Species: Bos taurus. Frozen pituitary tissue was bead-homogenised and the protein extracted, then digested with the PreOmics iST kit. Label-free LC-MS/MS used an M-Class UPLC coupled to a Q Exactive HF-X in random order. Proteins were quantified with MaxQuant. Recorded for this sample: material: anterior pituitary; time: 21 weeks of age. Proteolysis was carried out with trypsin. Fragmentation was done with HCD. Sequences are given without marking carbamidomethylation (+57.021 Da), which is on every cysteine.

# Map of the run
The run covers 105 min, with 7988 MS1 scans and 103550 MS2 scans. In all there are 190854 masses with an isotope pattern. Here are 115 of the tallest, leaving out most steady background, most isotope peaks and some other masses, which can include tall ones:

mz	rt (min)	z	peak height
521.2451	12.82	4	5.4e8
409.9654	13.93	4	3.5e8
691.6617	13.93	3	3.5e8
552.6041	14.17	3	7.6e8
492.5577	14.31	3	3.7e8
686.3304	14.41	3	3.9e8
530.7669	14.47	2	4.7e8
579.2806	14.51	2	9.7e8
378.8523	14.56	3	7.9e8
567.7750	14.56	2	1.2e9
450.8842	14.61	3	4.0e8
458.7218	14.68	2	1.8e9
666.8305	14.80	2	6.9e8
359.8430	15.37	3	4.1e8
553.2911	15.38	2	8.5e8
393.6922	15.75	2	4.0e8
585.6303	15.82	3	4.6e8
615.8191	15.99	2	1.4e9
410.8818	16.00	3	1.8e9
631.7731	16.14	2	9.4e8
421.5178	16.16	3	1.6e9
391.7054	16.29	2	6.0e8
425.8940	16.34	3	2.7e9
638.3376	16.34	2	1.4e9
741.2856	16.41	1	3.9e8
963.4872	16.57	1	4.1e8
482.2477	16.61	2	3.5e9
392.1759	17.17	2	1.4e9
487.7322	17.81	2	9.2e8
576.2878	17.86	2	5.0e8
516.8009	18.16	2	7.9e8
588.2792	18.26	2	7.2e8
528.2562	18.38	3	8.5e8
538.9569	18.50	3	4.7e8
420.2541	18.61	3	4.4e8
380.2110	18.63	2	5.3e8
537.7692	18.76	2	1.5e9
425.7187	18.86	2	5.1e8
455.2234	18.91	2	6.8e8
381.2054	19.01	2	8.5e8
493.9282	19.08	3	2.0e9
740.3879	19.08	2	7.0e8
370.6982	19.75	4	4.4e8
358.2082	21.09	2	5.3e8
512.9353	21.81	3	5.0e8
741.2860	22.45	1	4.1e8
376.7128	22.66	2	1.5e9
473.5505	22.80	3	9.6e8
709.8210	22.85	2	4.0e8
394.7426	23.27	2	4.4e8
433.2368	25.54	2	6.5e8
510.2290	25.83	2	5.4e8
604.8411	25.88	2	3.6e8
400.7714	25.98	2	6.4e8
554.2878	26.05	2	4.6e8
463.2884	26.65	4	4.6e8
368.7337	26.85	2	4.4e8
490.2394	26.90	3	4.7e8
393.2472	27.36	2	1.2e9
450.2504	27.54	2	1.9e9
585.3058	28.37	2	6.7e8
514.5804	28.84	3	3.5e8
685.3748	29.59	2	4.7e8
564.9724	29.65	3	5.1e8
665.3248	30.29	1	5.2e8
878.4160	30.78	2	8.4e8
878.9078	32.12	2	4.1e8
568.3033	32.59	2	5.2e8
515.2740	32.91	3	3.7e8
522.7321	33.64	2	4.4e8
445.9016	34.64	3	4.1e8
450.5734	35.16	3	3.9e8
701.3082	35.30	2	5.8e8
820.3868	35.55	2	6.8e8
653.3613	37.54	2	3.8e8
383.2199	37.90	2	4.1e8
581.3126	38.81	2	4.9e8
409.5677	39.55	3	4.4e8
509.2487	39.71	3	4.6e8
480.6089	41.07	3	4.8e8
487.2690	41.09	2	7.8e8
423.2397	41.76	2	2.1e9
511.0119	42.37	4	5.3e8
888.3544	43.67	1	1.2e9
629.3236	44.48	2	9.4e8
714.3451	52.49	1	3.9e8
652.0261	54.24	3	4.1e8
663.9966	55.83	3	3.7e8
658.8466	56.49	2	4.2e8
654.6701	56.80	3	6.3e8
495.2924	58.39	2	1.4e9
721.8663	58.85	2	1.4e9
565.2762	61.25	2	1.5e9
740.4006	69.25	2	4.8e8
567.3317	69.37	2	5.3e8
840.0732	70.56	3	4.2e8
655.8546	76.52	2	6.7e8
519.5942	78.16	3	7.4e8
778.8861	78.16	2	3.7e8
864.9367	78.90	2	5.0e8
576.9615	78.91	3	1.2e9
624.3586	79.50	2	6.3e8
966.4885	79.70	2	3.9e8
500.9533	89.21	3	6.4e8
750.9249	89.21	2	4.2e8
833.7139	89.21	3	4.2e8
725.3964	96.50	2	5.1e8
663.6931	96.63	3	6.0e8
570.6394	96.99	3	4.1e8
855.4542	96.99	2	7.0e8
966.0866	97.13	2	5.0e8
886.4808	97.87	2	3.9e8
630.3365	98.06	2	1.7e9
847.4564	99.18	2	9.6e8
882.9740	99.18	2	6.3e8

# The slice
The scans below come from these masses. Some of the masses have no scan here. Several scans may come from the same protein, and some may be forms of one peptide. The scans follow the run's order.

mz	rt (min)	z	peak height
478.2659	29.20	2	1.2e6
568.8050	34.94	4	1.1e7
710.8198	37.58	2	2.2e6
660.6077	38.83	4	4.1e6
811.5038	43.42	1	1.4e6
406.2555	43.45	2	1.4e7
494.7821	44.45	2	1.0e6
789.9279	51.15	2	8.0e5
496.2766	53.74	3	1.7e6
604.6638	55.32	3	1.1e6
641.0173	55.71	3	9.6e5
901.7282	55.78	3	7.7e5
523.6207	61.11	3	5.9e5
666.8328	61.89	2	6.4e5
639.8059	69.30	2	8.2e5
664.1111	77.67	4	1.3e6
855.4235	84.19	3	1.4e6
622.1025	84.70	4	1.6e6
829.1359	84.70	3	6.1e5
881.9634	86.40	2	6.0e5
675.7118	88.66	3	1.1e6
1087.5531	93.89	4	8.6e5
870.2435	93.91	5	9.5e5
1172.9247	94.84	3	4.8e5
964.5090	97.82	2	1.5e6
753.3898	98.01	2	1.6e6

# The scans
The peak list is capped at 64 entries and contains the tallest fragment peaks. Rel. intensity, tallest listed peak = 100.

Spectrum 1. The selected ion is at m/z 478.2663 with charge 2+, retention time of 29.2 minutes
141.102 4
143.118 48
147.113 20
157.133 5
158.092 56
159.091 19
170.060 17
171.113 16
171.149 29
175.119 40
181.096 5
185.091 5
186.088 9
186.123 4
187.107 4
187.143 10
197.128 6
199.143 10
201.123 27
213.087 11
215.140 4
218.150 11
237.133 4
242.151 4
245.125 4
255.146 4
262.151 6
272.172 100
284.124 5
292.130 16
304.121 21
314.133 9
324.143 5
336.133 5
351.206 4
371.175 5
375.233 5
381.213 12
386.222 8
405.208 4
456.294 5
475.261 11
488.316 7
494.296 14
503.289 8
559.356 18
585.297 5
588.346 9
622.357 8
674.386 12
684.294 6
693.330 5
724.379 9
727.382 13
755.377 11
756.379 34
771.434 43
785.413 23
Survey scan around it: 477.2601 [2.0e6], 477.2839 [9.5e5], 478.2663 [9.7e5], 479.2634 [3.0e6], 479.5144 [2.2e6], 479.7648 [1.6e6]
Explained peaks: 147.113 y1, 218.150 y2, 381.213 y3, 494.296 y4, 622.357 y5, 785.413 y6, 171.113 b2, 201.123 y2-NH3, 143.118 a2
First choice: AVYQIYAK (confidence 99%)
From: Dpy-19 like C-mannosyltransferase 3 (DPY19L3, A0A3Q1MUT2)

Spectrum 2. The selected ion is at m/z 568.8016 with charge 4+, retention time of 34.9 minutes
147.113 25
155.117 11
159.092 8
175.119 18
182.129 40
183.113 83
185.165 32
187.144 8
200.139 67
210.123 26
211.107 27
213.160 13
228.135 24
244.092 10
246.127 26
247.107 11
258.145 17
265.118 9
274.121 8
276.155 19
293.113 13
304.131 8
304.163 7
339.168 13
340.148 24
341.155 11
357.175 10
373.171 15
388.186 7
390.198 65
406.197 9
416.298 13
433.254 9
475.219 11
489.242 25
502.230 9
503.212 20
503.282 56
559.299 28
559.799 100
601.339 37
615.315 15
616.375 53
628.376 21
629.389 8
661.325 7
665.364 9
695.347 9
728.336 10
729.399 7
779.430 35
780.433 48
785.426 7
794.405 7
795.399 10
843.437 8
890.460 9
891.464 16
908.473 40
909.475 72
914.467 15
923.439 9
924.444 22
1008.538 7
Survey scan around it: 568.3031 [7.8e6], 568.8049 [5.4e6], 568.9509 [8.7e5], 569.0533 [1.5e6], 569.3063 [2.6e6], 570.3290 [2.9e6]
Explained peaks: 175.119 y1, 629.389 y5, 601.339 y10 2+, 665.364 y11 2+, 274.121 b2, 728.336 b6, 390.198 b10 3+, 246.127 a2
First choice: CIKPNDSKQPGRFDEVLIR (confidence 90%)
From: Unconventional myosin-Ic (MYO1C, Q27966)

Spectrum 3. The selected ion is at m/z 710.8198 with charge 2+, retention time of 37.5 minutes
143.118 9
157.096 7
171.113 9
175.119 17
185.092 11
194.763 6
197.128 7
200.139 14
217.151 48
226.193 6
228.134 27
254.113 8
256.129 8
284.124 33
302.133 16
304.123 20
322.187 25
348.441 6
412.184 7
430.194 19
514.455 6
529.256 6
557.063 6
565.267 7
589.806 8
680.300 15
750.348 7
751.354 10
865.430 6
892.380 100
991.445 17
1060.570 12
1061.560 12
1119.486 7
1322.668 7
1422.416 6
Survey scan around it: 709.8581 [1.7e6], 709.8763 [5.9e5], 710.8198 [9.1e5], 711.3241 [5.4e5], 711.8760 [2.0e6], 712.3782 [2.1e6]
Explained peaks: 175.119 y1, 322.187 y2, 565.267 y4, 680.300 y5, 892.380 y7, 991.445 y8, 1119.486 y9, 302.133 b3, 430.194 b4, 529.256 b5, 284.124 b3-H2O, 412.184 b4-H2O, 197.128 internal-VP, 200.139 internal-VQ-CO, 228.134 internal-VQ
First choice: DSVQVPDDQDFR (confidence 99%)
From: START domain-containing protein 10 (STARD10, A0AAA9T713)

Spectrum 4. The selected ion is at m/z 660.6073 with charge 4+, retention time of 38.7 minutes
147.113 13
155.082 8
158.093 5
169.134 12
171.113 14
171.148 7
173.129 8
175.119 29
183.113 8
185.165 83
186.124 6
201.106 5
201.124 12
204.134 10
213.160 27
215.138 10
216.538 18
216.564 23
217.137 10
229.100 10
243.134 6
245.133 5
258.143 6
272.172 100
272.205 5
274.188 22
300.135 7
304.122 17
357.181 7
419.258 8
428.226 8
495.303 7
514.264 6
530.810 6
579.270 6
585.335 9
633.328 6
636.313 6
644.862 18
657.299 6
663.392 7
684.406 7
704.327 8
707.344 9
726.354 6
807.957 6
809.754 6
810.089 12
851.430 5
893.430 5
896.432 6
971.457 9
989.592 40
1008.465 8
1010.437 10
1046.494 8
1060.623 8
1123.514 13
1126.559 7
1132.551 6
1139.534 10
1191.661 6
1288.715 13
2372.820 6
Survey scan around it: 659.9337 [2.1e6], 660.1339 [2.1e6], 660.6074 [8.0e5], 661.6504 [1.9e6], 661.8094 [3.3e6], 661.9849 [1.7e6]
Explained peaks: 147.113 y1, 204.134 y2, 989.592 y10, 495.303 y10 2+, 1060.623 y11, 530.810 y11 2+, 1191.661 y12, 1288.715 y13, 644.862 y13 2+, 809.754 y25 3+, 213.160 b2, 186.124 y2-H2O, 185.165 a2, 300.135 internal-APM, 810.089 y25 3+ isotope
First choice: IVAERPGTNSTGPAPMAPPRAPGPLGK (confidence 90%)
From: Transcription intermediary factor 1-beta (TRIM28, E1BJG5)

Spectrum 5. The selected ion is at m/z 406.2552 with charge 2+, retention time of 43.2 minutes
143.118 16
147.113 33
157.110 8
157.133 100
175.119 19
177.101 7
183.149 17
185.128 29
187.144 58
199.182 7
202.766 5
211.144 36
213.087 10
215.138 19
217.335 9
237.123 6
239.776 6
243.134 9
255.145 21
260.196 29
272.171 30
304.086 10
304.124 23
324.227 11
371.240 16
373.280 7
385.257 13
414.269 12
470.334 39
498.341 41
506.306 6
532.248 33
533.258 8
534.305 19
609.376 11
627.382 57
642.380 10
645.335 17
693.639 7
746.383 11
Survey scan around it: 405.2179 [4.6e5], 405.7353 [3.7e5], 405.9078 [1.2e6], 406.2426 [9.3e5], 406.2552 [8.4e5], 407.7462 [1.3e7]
Explained peaks: 175.119 y1, 272.171 y2, 385.257 y3, 498.341 y4, 627.382 y5, 185.128 b2, 157.110 y1-H2O, 255.145 y2-NH3, 609.376 y5-H2O, 157.133 a2, 324.227 internal-IIP
First choice: ALEIIPR (confidence 90%)
From: T-complex protein 1 subunit eta (CCT7, Q2NKZ1)

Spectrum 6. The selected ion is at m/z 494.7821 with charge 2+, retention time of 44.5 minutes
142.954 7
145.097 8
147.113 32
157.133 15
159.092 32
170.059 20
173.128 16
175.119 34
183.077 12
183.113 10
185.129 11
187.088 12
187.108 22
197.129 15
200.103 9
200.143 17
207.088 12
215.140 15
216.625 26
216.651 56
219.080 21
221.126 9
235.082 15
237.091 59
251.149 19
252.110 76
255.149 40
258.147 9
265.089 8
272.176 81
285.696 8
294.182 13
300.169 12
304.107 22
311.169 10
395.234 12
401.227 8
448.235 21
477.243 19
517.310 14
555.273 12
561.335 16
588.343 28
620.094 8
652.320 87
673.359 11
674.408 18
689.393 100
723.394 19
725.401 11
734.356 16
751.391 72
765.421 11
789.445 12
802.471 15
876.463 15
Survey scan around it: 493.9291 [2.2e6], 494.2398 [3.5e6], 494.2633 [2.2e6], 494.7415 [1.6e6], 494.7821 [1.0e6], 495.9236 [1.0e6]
Explained peaks: 175.119 y1, 517.310 y4, 588.343 y5, 689.393 y6, 802.471 y7, 300.169 b2, 272.176 a2, 159.092 imm. W
First choice: WITALTQR (confidence 99%)
From: Rho guanine nucleotide exchange factor 16 (ARHGEF16, A0AAF6DLE6)

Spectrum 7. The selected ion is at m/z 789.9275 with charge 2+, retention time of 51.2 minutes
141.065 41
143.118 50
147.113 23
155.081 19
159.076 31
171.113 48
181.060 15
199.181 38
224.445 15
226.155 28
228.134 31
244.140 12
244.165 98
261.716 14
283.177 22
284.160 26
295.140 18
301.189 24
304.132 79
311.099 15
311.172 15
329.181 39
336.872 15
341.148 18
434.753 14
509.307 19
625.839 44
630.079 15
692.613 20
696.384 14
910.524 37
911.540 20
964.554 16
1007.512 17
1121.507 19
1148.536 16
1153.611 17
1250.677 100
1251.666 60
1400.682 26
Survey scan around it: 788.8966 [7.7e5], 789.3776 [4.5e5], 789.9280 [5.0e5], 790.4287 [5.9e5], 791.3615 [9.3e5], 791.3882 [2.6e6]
Explained peaks: 147.113 y1, 244.165 y2, 910.524 y9, 1153.611 y12, 1250.677 y13, 625.839 y13 2+, 171.113 b2, 228.134 b3, 329.181 b4, 226.155 y2-H2O, 311.172 b4-H2O, 143.118 a2, 301.189 a4, 141.065 internal-GT-H2O, 155.081 internal-PG, 159.076 internal-GT
First choice: GLGTPGGEGGPIQLTPK (confidence 90%)
From: Rho guanine nucleotide exchange factor 16 (ARHGEF16, A0AAF6DLE6)

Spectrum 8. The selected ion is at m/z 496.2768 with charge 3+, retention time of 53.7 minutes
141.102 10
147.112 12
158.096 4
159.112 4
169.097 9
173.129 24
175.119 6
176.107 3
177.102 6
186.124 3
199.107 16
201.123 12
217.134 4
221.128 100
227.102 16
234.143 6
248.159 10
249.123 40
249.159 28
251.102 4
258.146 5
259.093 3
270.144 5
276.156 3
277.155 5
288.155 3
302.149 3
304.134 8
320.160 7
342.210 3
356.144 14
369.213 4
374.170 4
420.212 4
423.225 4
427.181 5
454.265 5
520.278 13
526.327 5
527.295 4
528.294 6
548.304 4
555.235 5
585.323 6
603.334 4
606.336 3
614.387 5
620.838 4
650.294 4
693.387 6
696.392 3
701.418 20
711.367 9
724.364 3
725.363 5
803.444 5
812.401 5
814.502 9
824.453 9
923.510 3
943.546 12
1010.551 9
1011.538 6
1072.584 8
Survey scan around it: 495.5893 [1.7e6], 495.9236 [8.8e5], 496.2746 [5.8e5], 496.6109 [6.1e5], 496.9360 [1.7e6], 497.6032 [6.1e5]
Explained peaks: 147.112 y1, 234.143 y2, 420.212 y4, 548.304 y5, 711.367 y6, 824.453 y7, 923.510 y8, 1010.551 y9, 277.155 b2, 249.159 a2
First choice: LYSLSVLYKGESK (confidence 99%)
From: Synaptobrevin homolog YKT6 (YKT6, Q3T000)
Probable co-eluting peptide: KNVGQFSGFPFEK [z=3] - 276.156 y2, 423.225 y3, 520.278 y4, 527.295 b5, 724.364 y6

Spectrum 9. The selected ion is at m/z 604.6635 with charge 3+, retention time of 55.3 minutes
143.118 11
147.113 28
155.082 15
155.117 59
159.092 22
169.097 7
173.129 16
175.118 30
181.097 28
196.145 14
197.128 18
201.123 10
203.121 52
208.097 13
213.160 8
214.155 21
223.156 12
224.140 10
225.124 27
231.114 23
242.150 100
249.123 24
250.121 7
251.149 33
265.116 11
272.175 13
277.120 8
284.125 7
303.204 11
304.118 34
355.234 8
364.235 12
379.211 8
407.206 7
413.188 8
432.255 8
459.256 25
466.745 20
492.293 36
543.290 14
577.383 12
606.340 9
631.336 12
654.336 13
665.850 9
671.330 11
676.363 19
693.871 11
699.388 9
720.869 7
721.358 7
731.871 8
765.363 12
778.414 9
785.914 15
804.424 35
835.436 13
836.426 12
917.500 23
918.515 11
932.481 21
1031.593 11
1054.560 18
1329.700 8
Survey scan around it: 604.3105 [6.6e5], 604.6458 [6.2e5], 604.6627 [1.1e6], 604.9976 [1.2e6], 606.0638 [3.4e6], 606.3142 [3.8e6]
Explained peaks: 175.118 y1, 676.363 y6, 804.424 y7, 917.500 y8, 459.256 y8 2+, 1054.560 y9, 1329.700 y11, 785.914 y13 2+, 242.150 b2, 355.234 b3, 720.869 y12-NH3 2+, 224.140 b2-H2O, 225.124 b2-NH3, 214.155 a2, 379.211 internal-QHL
First choice: LQIQFQHLQASETLR (confidence 99%)
From: A-kinase anchoring protein 9 (AKAP9, A0A3Q1MK49)

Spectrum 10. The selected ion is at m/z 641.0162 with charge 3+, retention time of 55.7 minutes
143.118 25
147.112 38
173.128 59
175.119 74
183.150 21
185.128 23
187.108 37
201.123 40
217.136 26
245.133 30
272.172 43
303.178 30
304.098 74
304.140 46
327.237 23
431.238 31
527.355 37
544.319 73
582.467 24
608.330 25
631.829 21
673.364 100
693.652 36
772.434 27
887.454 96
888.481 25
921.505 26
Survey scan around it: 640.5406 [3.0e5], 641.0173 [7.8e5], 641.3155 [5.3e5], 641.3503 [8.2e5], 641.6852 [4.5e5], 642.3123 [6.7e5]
Explained peaks: 175.119 y1, 303.178 y2, 431.238 y3, 544.319 y4, 673.364 y5, 772.434 y6, 887.454 y7, 327.237 b3, 527.355 b5, 921.505 b9, 173.128 internal-SI-CO, 187.108 internal-VS, 201.123 internal-SI
First choice: KVVSIYGSSIDVELQQR (confidence 99%)
From: AP-1 complex subunit gamma (AP1G1, A0AAA9TSD9)

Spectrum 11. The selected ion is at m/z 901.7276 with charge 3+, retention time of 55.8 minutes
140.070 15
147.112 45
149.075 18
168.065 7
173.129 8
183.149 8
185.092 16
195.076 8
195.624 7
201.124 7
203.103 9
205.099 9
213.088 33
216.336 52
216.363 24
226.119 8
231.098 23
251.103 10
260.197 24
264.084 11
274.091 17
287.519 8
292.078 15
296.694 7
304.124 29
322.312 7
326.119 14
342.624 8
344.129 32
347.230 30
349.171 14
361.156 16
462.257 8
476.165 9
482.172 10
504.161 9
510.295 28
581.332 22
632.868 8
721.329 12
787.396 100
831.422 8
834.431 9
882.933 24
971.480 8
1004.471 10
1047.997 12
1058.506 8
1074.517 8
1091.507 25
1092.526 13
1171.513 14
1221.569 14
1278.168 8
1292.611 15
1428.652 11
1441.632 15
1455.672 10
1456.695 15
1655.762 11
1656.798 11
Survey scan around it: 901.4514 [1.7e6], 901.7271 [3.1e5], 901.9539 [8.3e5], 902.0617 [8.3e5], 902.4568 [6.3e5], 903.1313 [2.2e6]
Explained peaks: 147.112 y1, 349.171 y3, 462.257 y4, 834.431 y7, 1441.632 y12, 721.329 y12 2+, 882.933 y15 2+, 1004.471 y17 2+, 1047.997 y18 2+, 1091.507 y19 2+, 1171.513 y20 2+, 231.098 b2, 213.088 b2-H2O, 344.129 b3-H2O, 504.161 b4-H2O, 203.103 a2
First choice: ETMCSSENPILGQCFDRSELSDK (confidence 99%)
From: Unconventional myosin-Ic (MYO1C, Q27966)

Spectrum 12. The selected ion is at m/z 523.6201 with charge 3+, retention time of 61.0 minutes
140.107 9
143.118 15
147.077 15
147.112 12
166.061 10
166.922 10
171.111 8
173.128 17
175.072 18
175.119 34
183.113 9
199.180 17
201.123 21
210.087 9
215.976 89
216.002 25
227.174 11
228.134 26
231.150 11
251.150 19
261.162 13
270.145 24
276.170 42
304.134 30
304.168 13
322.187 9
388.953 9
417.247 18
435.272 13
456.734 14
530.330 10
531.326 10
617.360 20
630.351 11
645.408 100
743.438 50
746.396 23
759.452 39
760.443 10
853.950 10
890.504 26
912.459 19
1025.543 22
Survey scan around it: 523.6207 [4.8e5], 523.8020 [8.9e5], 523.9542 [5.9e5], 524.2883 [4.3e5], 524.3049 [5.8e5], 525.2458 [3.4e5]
Explained peaks: 175.119 y1, 417.247 y3, 530.330 y4, 617.360 y5, 746.396 y6, 227.174 b2, 199.180 a2
First choice: IILHNTMESLLER (confidence 90%)
From: Synaptobrevin homolog YKT6 (YKT6, Q3T000)

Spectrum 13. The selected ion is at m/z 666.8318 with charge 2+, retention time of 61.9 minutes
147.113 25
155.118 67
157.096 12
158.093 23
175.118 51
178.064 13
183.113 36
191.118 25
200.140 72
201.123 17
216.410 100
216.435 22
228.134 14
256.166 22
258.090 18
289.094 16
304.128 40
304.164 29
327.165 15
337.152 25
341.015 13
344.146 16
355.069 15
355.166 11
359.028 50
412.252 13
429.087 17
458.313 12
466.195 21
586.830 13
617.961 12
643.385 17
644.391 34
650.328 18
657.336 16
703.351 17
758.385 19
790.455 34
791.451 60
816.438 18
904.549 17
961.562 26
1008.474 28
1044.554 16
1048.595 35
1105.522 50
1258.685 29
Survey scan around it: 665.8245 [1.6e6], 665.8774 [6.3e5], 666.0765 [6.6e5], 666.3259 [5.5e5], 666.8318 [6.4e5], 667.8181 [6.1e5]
Explained peaks: 175.118 y1, 657.336 y5, 758.385 y6, 1008.474 y8, 1105.522 y9, 228.134 b2, 158.093 y1-NH3, 200.140 a2
First choice: NLPSYTAYFTR (confidence 80%); alternatively anything else (confidence 20%)
From: Dpy-19 like C-mannosyltransferase 3 (DPY19L3, A0A3Q1MUT2), if the peptide is right

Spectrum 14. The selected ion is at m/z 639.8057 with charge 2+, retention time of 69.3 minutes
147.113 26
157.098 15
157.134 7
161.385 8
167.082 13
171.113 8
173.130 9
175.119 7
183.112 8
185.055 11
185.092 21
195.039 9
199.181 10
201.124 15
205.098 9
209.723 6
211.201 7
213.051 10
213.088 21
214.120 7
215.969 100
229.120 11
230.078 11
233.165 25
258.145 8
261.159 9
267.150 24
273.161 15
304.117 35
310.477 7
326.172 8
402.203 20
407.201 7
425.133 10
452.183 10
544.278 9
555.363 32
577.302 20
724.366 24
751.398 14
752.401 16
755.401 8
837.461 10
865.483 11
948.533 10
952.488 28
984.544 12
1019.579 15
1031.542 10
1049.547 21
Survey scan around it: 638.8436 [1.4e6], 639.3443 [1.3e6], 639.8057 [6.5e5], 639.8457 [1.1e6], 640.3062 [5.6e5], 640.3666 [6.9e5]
Explained peaks: 147.113 y1, 407.201 y3, 577.302 y5, 724.366 y6, 837.461 y7, 952.488 y8, 1049.547 y9, 230.078 b2, 258.145 y2-H2O, 1031.542 y9-H2O, 213.051 b2-NH3, 425.133 b4-NH3, 326.172 internal-PDL, 544.278 internal-PDLFA
First choice: DNPDLFAVMEK (confidence 99%)
From: WD repeat-containing protein 35 (WDR35, A0A3Q1LWP8)

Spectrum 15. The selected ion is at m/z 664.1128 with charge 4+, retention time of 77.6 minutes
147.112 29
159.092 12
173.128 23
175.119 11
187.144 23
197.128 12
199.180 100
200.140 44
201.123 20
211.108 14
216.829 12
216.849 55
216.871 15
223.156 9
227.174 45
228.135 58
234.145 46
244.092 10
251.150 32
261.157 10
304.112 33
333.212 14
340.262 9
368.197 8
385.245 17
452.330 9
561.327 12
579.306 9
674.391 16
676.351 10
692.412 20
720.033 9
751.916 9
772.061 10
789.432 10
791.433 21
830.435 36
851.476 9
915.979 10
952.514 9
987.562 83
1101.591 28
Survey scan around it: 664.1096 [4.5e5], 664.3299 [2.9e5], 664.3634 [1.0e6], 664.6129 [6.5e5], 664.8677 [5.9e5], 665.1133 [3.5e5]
Explained peaks: 147.112 y1, 234.145 y2, 333.212 y3, 561.327 y5, 676.351 y6, 789.432 y7, 851.476 y15 2+, 915.979 y16 2+, 772.061 y20 3+, 227.174 b2, 340.262 b3, 692.412 b6, 674.391 b6-H2O, 199.180 a2
First choice: IILHNTMESLLERGEKLDDLVSK (confidence 99%)
From: Synaptobrevin homolog YKT6 (YKT6, Q3T000)

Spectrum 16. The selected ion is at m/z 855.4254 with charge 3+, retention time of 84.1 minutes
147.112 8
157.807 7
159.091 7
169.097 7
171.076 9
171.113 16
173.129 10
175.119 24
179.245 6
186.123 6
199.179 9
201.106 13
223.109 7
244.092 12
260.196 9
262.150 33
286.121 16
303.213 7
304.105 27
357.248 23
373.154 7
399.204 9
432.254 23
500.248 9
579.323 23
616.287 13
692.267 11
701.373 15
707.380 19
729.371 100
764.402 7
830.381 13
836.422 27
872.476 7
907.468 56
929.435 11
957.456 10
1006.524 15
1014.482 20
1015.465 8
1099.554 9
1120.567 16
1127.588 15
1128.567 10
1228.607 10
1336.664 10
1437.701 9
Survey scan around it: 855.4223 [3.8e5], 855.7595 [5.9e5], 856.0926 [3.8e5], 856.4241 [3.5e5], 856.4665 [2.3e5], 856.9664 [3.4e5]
Explained peaks: 175.119 y1, 262.150 y2, 432.254 y4, 579.323 y5, 707.380 y6, 836.422 y7, 907.468 y8, 1006.524 y9, 1120.567 y10, 1336.664 y12, 1437.701 y13, 616.287 b5, 729.371 b6, 957.456 b8, 1014.482 b9, 1127.588 b10, 1228.607 b11, 929.435 b17 2+, 701.373 a6, 171.113 internal-GI, 244.092 internal-EN, 286.121 internal-PMG, 399.204 internal-IPMG
First choice: ARDCLIPMGITSENVAEQFGISR (confidence 99%)
From: Acetyl-CoA acyltransferase 1 (ACAA1, Q3ZC41)

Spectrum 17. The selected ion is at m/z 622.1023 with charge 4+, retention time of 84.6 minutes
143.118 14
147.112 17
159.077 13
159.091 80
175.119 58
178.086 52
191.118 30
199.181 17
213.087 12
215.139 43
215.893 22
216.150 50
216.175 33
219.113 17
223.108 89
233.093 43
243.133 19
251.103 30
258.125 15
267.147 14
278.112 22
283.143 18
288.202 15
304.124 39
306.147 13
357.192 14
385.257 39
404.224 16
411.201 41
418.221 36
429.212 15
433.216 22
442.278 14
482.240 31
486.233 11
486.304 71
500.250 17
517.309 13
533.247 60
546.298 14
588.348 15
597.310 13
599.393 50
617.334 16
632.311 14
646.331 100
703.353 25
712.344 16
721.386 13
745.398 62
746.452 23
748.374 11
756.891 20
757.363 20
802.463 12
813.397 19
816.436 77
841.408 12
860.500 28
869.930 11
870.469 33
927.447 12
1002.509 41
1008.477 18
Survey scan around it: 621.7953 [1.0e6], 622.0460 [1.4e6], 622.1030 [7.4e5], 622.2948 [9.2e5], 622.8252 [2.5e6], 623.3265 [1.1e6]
Explained peaks: 175.119 y1, 288.202 y2, 385.257 y3, 486.304 y4, 599.393 y5, 746.452 y6, 860.500 y7, 721.386 b13 2+, 870.469 b16 2+, 597.310 b6-NH3
First choice: RIGTADRELIQTSALNFLTPLR (confidence 90%)
From: Endophilin-B1 (SH3GLB1, Q32LM0)

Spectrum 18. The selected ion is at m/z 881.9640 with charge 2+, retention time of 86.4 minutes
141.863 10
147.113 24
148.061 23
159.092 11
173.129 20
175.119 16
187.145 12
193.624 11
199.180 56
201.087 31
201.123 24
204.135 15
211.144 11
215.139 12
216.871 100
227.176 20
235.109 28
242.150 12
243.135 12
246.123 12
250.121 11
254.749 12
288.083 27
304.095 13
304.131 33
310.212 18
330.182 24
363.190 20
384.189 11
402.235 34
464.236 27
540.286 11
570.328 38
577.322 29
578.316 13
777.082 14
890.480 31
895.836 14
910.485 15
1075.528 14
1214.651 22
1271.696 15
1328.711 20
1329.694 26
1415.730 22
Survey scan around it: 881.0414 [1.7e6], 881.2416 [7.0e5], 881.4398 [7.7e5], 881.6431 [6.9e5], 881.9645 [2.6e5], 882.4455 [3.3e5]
Explained peaks: 147.113 y1, 363.190 y3, 464.236 y4, 577.322 y5, 890.480 y8, 1214.651 y11, 1271.696 y12, 1328.711 y13, 1415.730 y14, 235.109 b2, 330.182 b3-H2O
First choice: FSLSGGPNIEAIITSEK (confidence 99%)
From: A-kinase anchoring protein 9 (AKAP9, A0A3Q1MK49)

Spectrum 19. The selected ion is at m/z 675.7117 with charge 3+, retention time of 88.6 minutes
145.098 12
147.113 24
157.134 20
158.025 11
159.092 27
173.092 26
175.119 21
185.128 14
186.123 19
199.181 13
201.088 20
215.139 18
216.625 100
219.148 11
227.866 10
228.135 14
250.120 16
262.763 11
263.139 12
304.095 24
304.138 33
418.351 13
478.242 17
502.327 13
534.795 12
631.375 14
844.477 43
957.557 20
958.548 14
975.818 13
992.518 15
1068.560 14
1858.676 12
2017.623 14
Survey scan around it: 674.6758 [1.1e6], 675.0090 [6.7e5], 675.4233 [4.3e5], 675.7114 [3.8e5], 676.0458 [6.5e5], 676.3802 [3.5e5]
Explained peaks: 147.113 y1, 502.327 y4, 631.375 y5, 844.477 y7, 957.557 y8, 478.242 b8 2+, 1068.560 b9, 534.795 b9 2+
First choice: KYHNPMIALLNVELELK (confidence 90%)
From: T-complex protein 1 subunit eta (CCT7, Q2NKZ1)

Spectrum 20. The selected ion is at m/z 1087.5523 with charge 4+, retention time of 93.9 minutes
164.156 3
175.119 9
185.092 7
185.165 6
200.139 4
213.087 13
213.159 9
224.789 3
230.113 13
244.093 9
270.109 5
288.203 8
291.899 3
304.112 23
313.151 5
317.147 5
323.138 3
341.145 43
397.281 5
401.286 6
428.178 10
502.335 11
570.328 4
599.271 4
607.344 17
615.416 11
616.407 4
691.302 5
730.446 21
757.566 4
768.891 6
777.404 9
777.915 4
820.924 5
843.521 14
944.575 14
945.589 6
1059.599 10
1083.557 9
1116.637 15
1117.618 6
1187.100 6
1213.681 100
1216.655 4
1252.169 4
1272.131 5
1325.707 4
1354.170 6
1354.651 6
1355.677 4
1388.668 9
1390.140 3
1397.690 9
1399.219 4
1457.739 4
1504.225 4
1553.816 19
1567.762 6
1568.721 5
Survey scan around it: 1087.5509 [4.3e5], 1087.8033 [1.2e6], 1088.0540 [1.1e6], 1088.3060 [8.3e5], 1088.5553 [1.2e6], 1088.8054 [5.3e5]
Explained peaks: 175.119 y1, 288.203 y2, 401.286 y3, 502.335 y4, 615.416 y5, 730.446 y6, 843.521 y7, 944.575 y8, 1059.599 y9, 1116.637 y10, 1213.681 y11, 607.344 y11 2+, 1553.816 y14, 777.404 y14 2+, 820.924 y15 2+, 213.159 b2, 397.281 b4, 1083.557 b9, 1354.170 b23 2+, 1397.690 b24 2+, 1567.762 b27 2+, 768.891 y14-NH3 2+, 1272.131 b22-NH3 2+, 1388.668 b24-H2O 2+, 185.165 a2, 185.092 internal-SP, 213.087 internal-PD, 244.093 internal-DQ, 270.109 internal-PGD, 304.112 internal-TDS, 341.145 internal-PDQ, 428.178 internal-SPDQ
First choice: VLLALFCHEPCRPLHQLATDSTFSPDQPGDTLDLTLIR (confidence 90%)
From: Transcription intermediary factor 1-beta (TRIM28, E1BJG5)

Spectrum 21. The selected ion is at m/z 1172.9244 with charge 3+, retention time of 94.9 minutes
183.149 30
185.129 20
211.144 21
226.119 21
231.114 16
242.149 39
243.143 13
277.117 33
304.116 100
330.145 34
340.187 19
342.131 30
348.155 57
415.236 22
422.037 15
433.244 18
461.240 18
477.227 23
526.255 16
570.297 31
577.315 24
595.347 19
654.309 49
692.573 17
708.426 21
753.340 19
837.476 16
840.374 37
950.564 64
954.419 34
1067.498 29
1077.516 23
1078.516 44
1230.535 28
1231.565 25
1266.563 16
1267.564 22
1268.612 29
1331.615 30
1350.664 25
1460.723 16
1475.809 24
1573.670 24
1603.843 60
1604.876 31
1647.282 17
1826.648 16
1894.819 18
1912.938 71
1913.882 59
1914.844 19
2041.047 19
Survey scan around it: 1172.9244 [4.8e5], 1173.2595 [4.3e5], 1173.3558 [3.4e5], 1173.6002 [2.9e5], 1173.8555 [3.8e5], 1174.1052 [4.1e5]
Explained peaks: 477.227 y4, 753.340 y6, 840.374 y7, 954.419 y8, 1067.498 y9, 1331.615 y11, 1077.516 y18 2+, 243.143 b2, 837.476 b8, 950.564 b9, 1475.809 b14, 1603.843 b15, 226.119 b2-NH3, 340.187 internal-LPE, 342.131 internal-PED, 595.347 internal-PGLEVV, 654.309 internal-PEDALQ
First choice: NKPGLEVVLPEDALQPLENQTYLNSFEENSK as its M+1 isotope (confidence 85%); alternatively anything else (confidence 15%)
From: A-kinase anchoring protein 9 (AKAP9, A0A3Q1MK49)

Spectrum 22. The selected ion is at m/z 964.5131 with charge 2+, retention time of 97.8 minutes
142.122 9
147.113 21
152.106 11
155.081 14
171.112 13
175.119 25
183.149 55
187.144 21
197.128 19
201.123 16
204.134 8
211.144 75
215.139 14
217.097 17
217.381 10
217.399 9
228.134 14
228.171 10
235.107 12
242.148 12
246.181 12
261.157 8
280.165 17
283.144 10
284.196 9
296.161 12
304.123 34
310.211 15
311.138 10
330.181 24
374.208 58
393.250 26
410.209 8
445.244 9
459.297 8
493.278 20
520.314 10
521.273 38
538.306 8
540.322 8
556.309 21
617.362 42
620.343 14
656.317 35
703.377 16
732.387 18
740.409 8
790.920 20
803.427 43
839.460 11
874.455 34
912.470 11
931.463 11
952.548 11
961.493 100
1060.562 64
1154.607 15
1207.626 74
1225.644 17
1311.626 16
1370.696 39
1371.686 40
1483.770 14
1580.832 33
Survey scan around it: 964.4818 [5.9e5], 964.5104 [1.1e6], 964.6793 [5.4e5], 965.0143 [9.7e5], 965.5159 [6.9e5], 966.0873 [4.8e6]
Explained peaks: 147.113 y1, 246.181 y2, 459.297 y4, 617.362 y6, 732.387 y7, 803.427 y8, 874.455 y9, 961.493 y10, 1060.562 y11, 1207.626 y12, 1370.696 y13, 1483.770 y14, 1580.832 y15, 790.920 y15 2+, 235.107 b2, 445.244 b4, 228.171 y2-H2O, 217.097 b2-H2O, 330.181 b3-H2O, 540.322 b5-H2O, 703.377 b6-H2O, 183.149 internal-LP-CO, 201.123 internal-SL, 211.144 internal-LP, 283.144 internal-YF-CO, 311.138 internal-YF, 374.208 internal-PLY, 410.209 internal-YFV, 521.273 internal-PLYF, 620.343 internal-PLYFV
First choice: FSLPLYFVSAADGTNVVK (confidence 99%)
From: RAB, member of RAS oncogene family like 2B (RABL2B, Q3SZT5)

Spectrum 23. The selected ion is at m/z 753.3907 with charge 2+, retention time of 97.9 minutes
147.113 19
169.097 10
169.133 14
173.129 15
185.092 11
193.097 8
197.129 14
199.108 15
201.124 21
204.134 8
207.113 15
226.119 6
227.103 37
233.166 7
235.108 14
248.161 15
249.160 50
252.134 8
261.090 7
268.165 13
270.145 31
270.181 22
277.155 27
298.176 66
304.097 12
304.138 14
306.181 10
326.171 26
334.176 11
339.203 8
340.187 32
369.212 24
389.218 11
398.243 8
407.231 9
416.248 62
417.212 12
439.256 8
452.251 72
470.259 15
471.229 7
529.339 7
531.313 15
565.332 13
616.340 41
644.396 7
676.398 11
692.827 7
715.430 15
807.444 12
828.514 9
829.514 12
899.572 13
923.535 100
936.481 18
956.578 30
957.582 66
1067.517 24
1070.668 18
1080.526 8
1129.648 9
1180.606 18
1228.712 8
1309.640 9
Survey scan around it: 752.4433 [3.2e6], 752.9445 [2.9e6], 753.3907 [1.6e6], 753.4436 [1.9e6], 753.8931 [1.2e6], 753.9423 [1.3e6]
Explained peaks: 147.113 y1, 248.161 y2, 416.248 y4, 529.339 y5, 676.398 y6, 807.444 y7, 936.481 y8, 1067.517 y9, 1180.606 y10, 1309.640 y11, 197.129 b2, 326.171 b3, 439.256 b4, 398.243 y4-H2O, 169.133 a2, 298.176 a3, 252.134 internal-PAT-H2O, 270.145 internal-PAT, 340.187 internal-PEL, 471.229 internal-PELM
First choice: VPELMEMFLPATK (confidence 99%)
From: AP-1 complex subunit gamma (AP1G1, A0AAA9TSD9)
Probable co-eluting peptide: LSSFIGAIAIGDLVK [z=2] - 201.124 b2, 531.313 y5, 644.396 y6, 715.430 y7, 828.514 y8, 956.578 y10

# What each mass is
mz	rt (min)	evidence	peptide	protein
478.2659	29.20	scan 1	AVYQIYAK	DPY19L3
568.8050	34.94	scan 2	CIKPNDSKQPGRFDEVLIR	MYO1C
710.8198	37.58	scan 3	DSVQVPDDQDFR	STARD10
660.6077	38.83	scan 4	IVAERPGTNSTGPAPMAPPRAPGPLGK	TRIM28
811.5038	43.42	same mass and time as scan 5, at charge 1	ALEIIPR	CCT7
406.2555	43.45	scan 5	ALEIIPR	CCT7
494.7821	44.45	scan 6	WITALTQR	ARHGEF16
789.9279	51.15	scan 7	GLGTPGGEGGPIQLTPK	ARHGEF16
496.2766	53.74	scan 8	LYSLSVLYKGESK	YKT6
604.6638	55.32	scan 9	LQIQFQHLQASETLR	AKAP9
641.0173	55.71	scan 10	KVVSIYGSSIDVELQQR	AP1G1
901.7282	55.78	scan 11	ETMCSSENPILGQCFDRSELSDK	MYO1C
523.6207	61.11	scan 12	IILHNTMESLLER	YKT6
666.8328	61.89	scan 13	NLPSYTAYFTR (uncertain)	DPY19L3, if the peptide is right
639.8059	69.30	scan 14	DNPDLFAVMEK	WDR35
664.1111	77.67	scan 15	IILHNTMESLLERGEKLDDLVSK	YKT6
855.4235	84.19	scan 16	ARDCLIPMGITSENVAEQFGISR	ACAA1
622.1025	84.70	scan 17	RIGTADRELIQTSALNFLTPLR	SH3GLB1
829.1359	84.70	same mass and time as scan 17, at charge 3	RIGTADRELIQTSALNFLTPLR	SH3GLB1
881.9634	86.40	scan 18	FSLSGGPNIEAIITSEK	AKAP9
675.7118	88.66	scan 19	KYHNPMIALLNVELELK	CCT7
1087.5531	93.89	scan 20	VLLALFCHEPCRPLHQLATDSTFSPDQPGDTLDLTLIR	TRIM28
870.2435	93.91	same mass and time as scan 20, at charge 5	VLLALFCHEPCRPLHQLATDSTFSPDQPGDTLDLTLIR	TRIM28
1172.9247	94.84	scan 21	NKPGLEVVLPEDALQPLENQTYLNSFEENSK as its M+1 isotope	AKAP9
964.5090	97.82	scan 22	FSLPLYFVSAADGTNVVK	RABL2B
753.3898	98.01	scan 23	VPELMEMFLPATK	AP1G1

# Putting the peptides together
- Scans 2 and 11: 2 peptides of Unconventional myosin-Ic (MYO1C, Q27966). These scans cover residues 572-594 and 625-643 of its 1063 residues.
- Scans 4 and 20: 2 peptides of Transcription intermediary factor 1-beta (TRIM28, E1BJG5). These scans cover residues 412-438 and 710-747 of its 838 residues.
- Scans 5 and 19: 2 peptides of T-complex protein 1 subunit eta (CCT7, Q2NKZ1). These scans cover residues 231-247 and 441-447 of its 543 residues.
- Scans 6 and 7: 2 peptides of Rho guanine nucleotide exchange factor 16 (ARHGEF16, A0AAF6DLE6). These scans cover residues 159-175 and 609-616 of its 707 residues.
- Scans 8, 12 and 15: 3 peptides of Synaptobrevin homolog YKT6 (YKT6, Q3T000). These scans cover residues 3-15 and 151-173 of its 198 residues.
- Scans 9, 18 and 21: 3 peptides of A-kinase anchoring protein 9 (AKAP9, A0A3Q1MK49). These scans cover residues 392-406, 2603-2633 and 3779-3795 of its 4049 residues.
- Scans 10 and 23: 2 peptides of AP-1 complex subunit gamma (AP1G1, A0AAA9TSD9). These scans cover residues 198-210 and 576-592 of its 852 residues.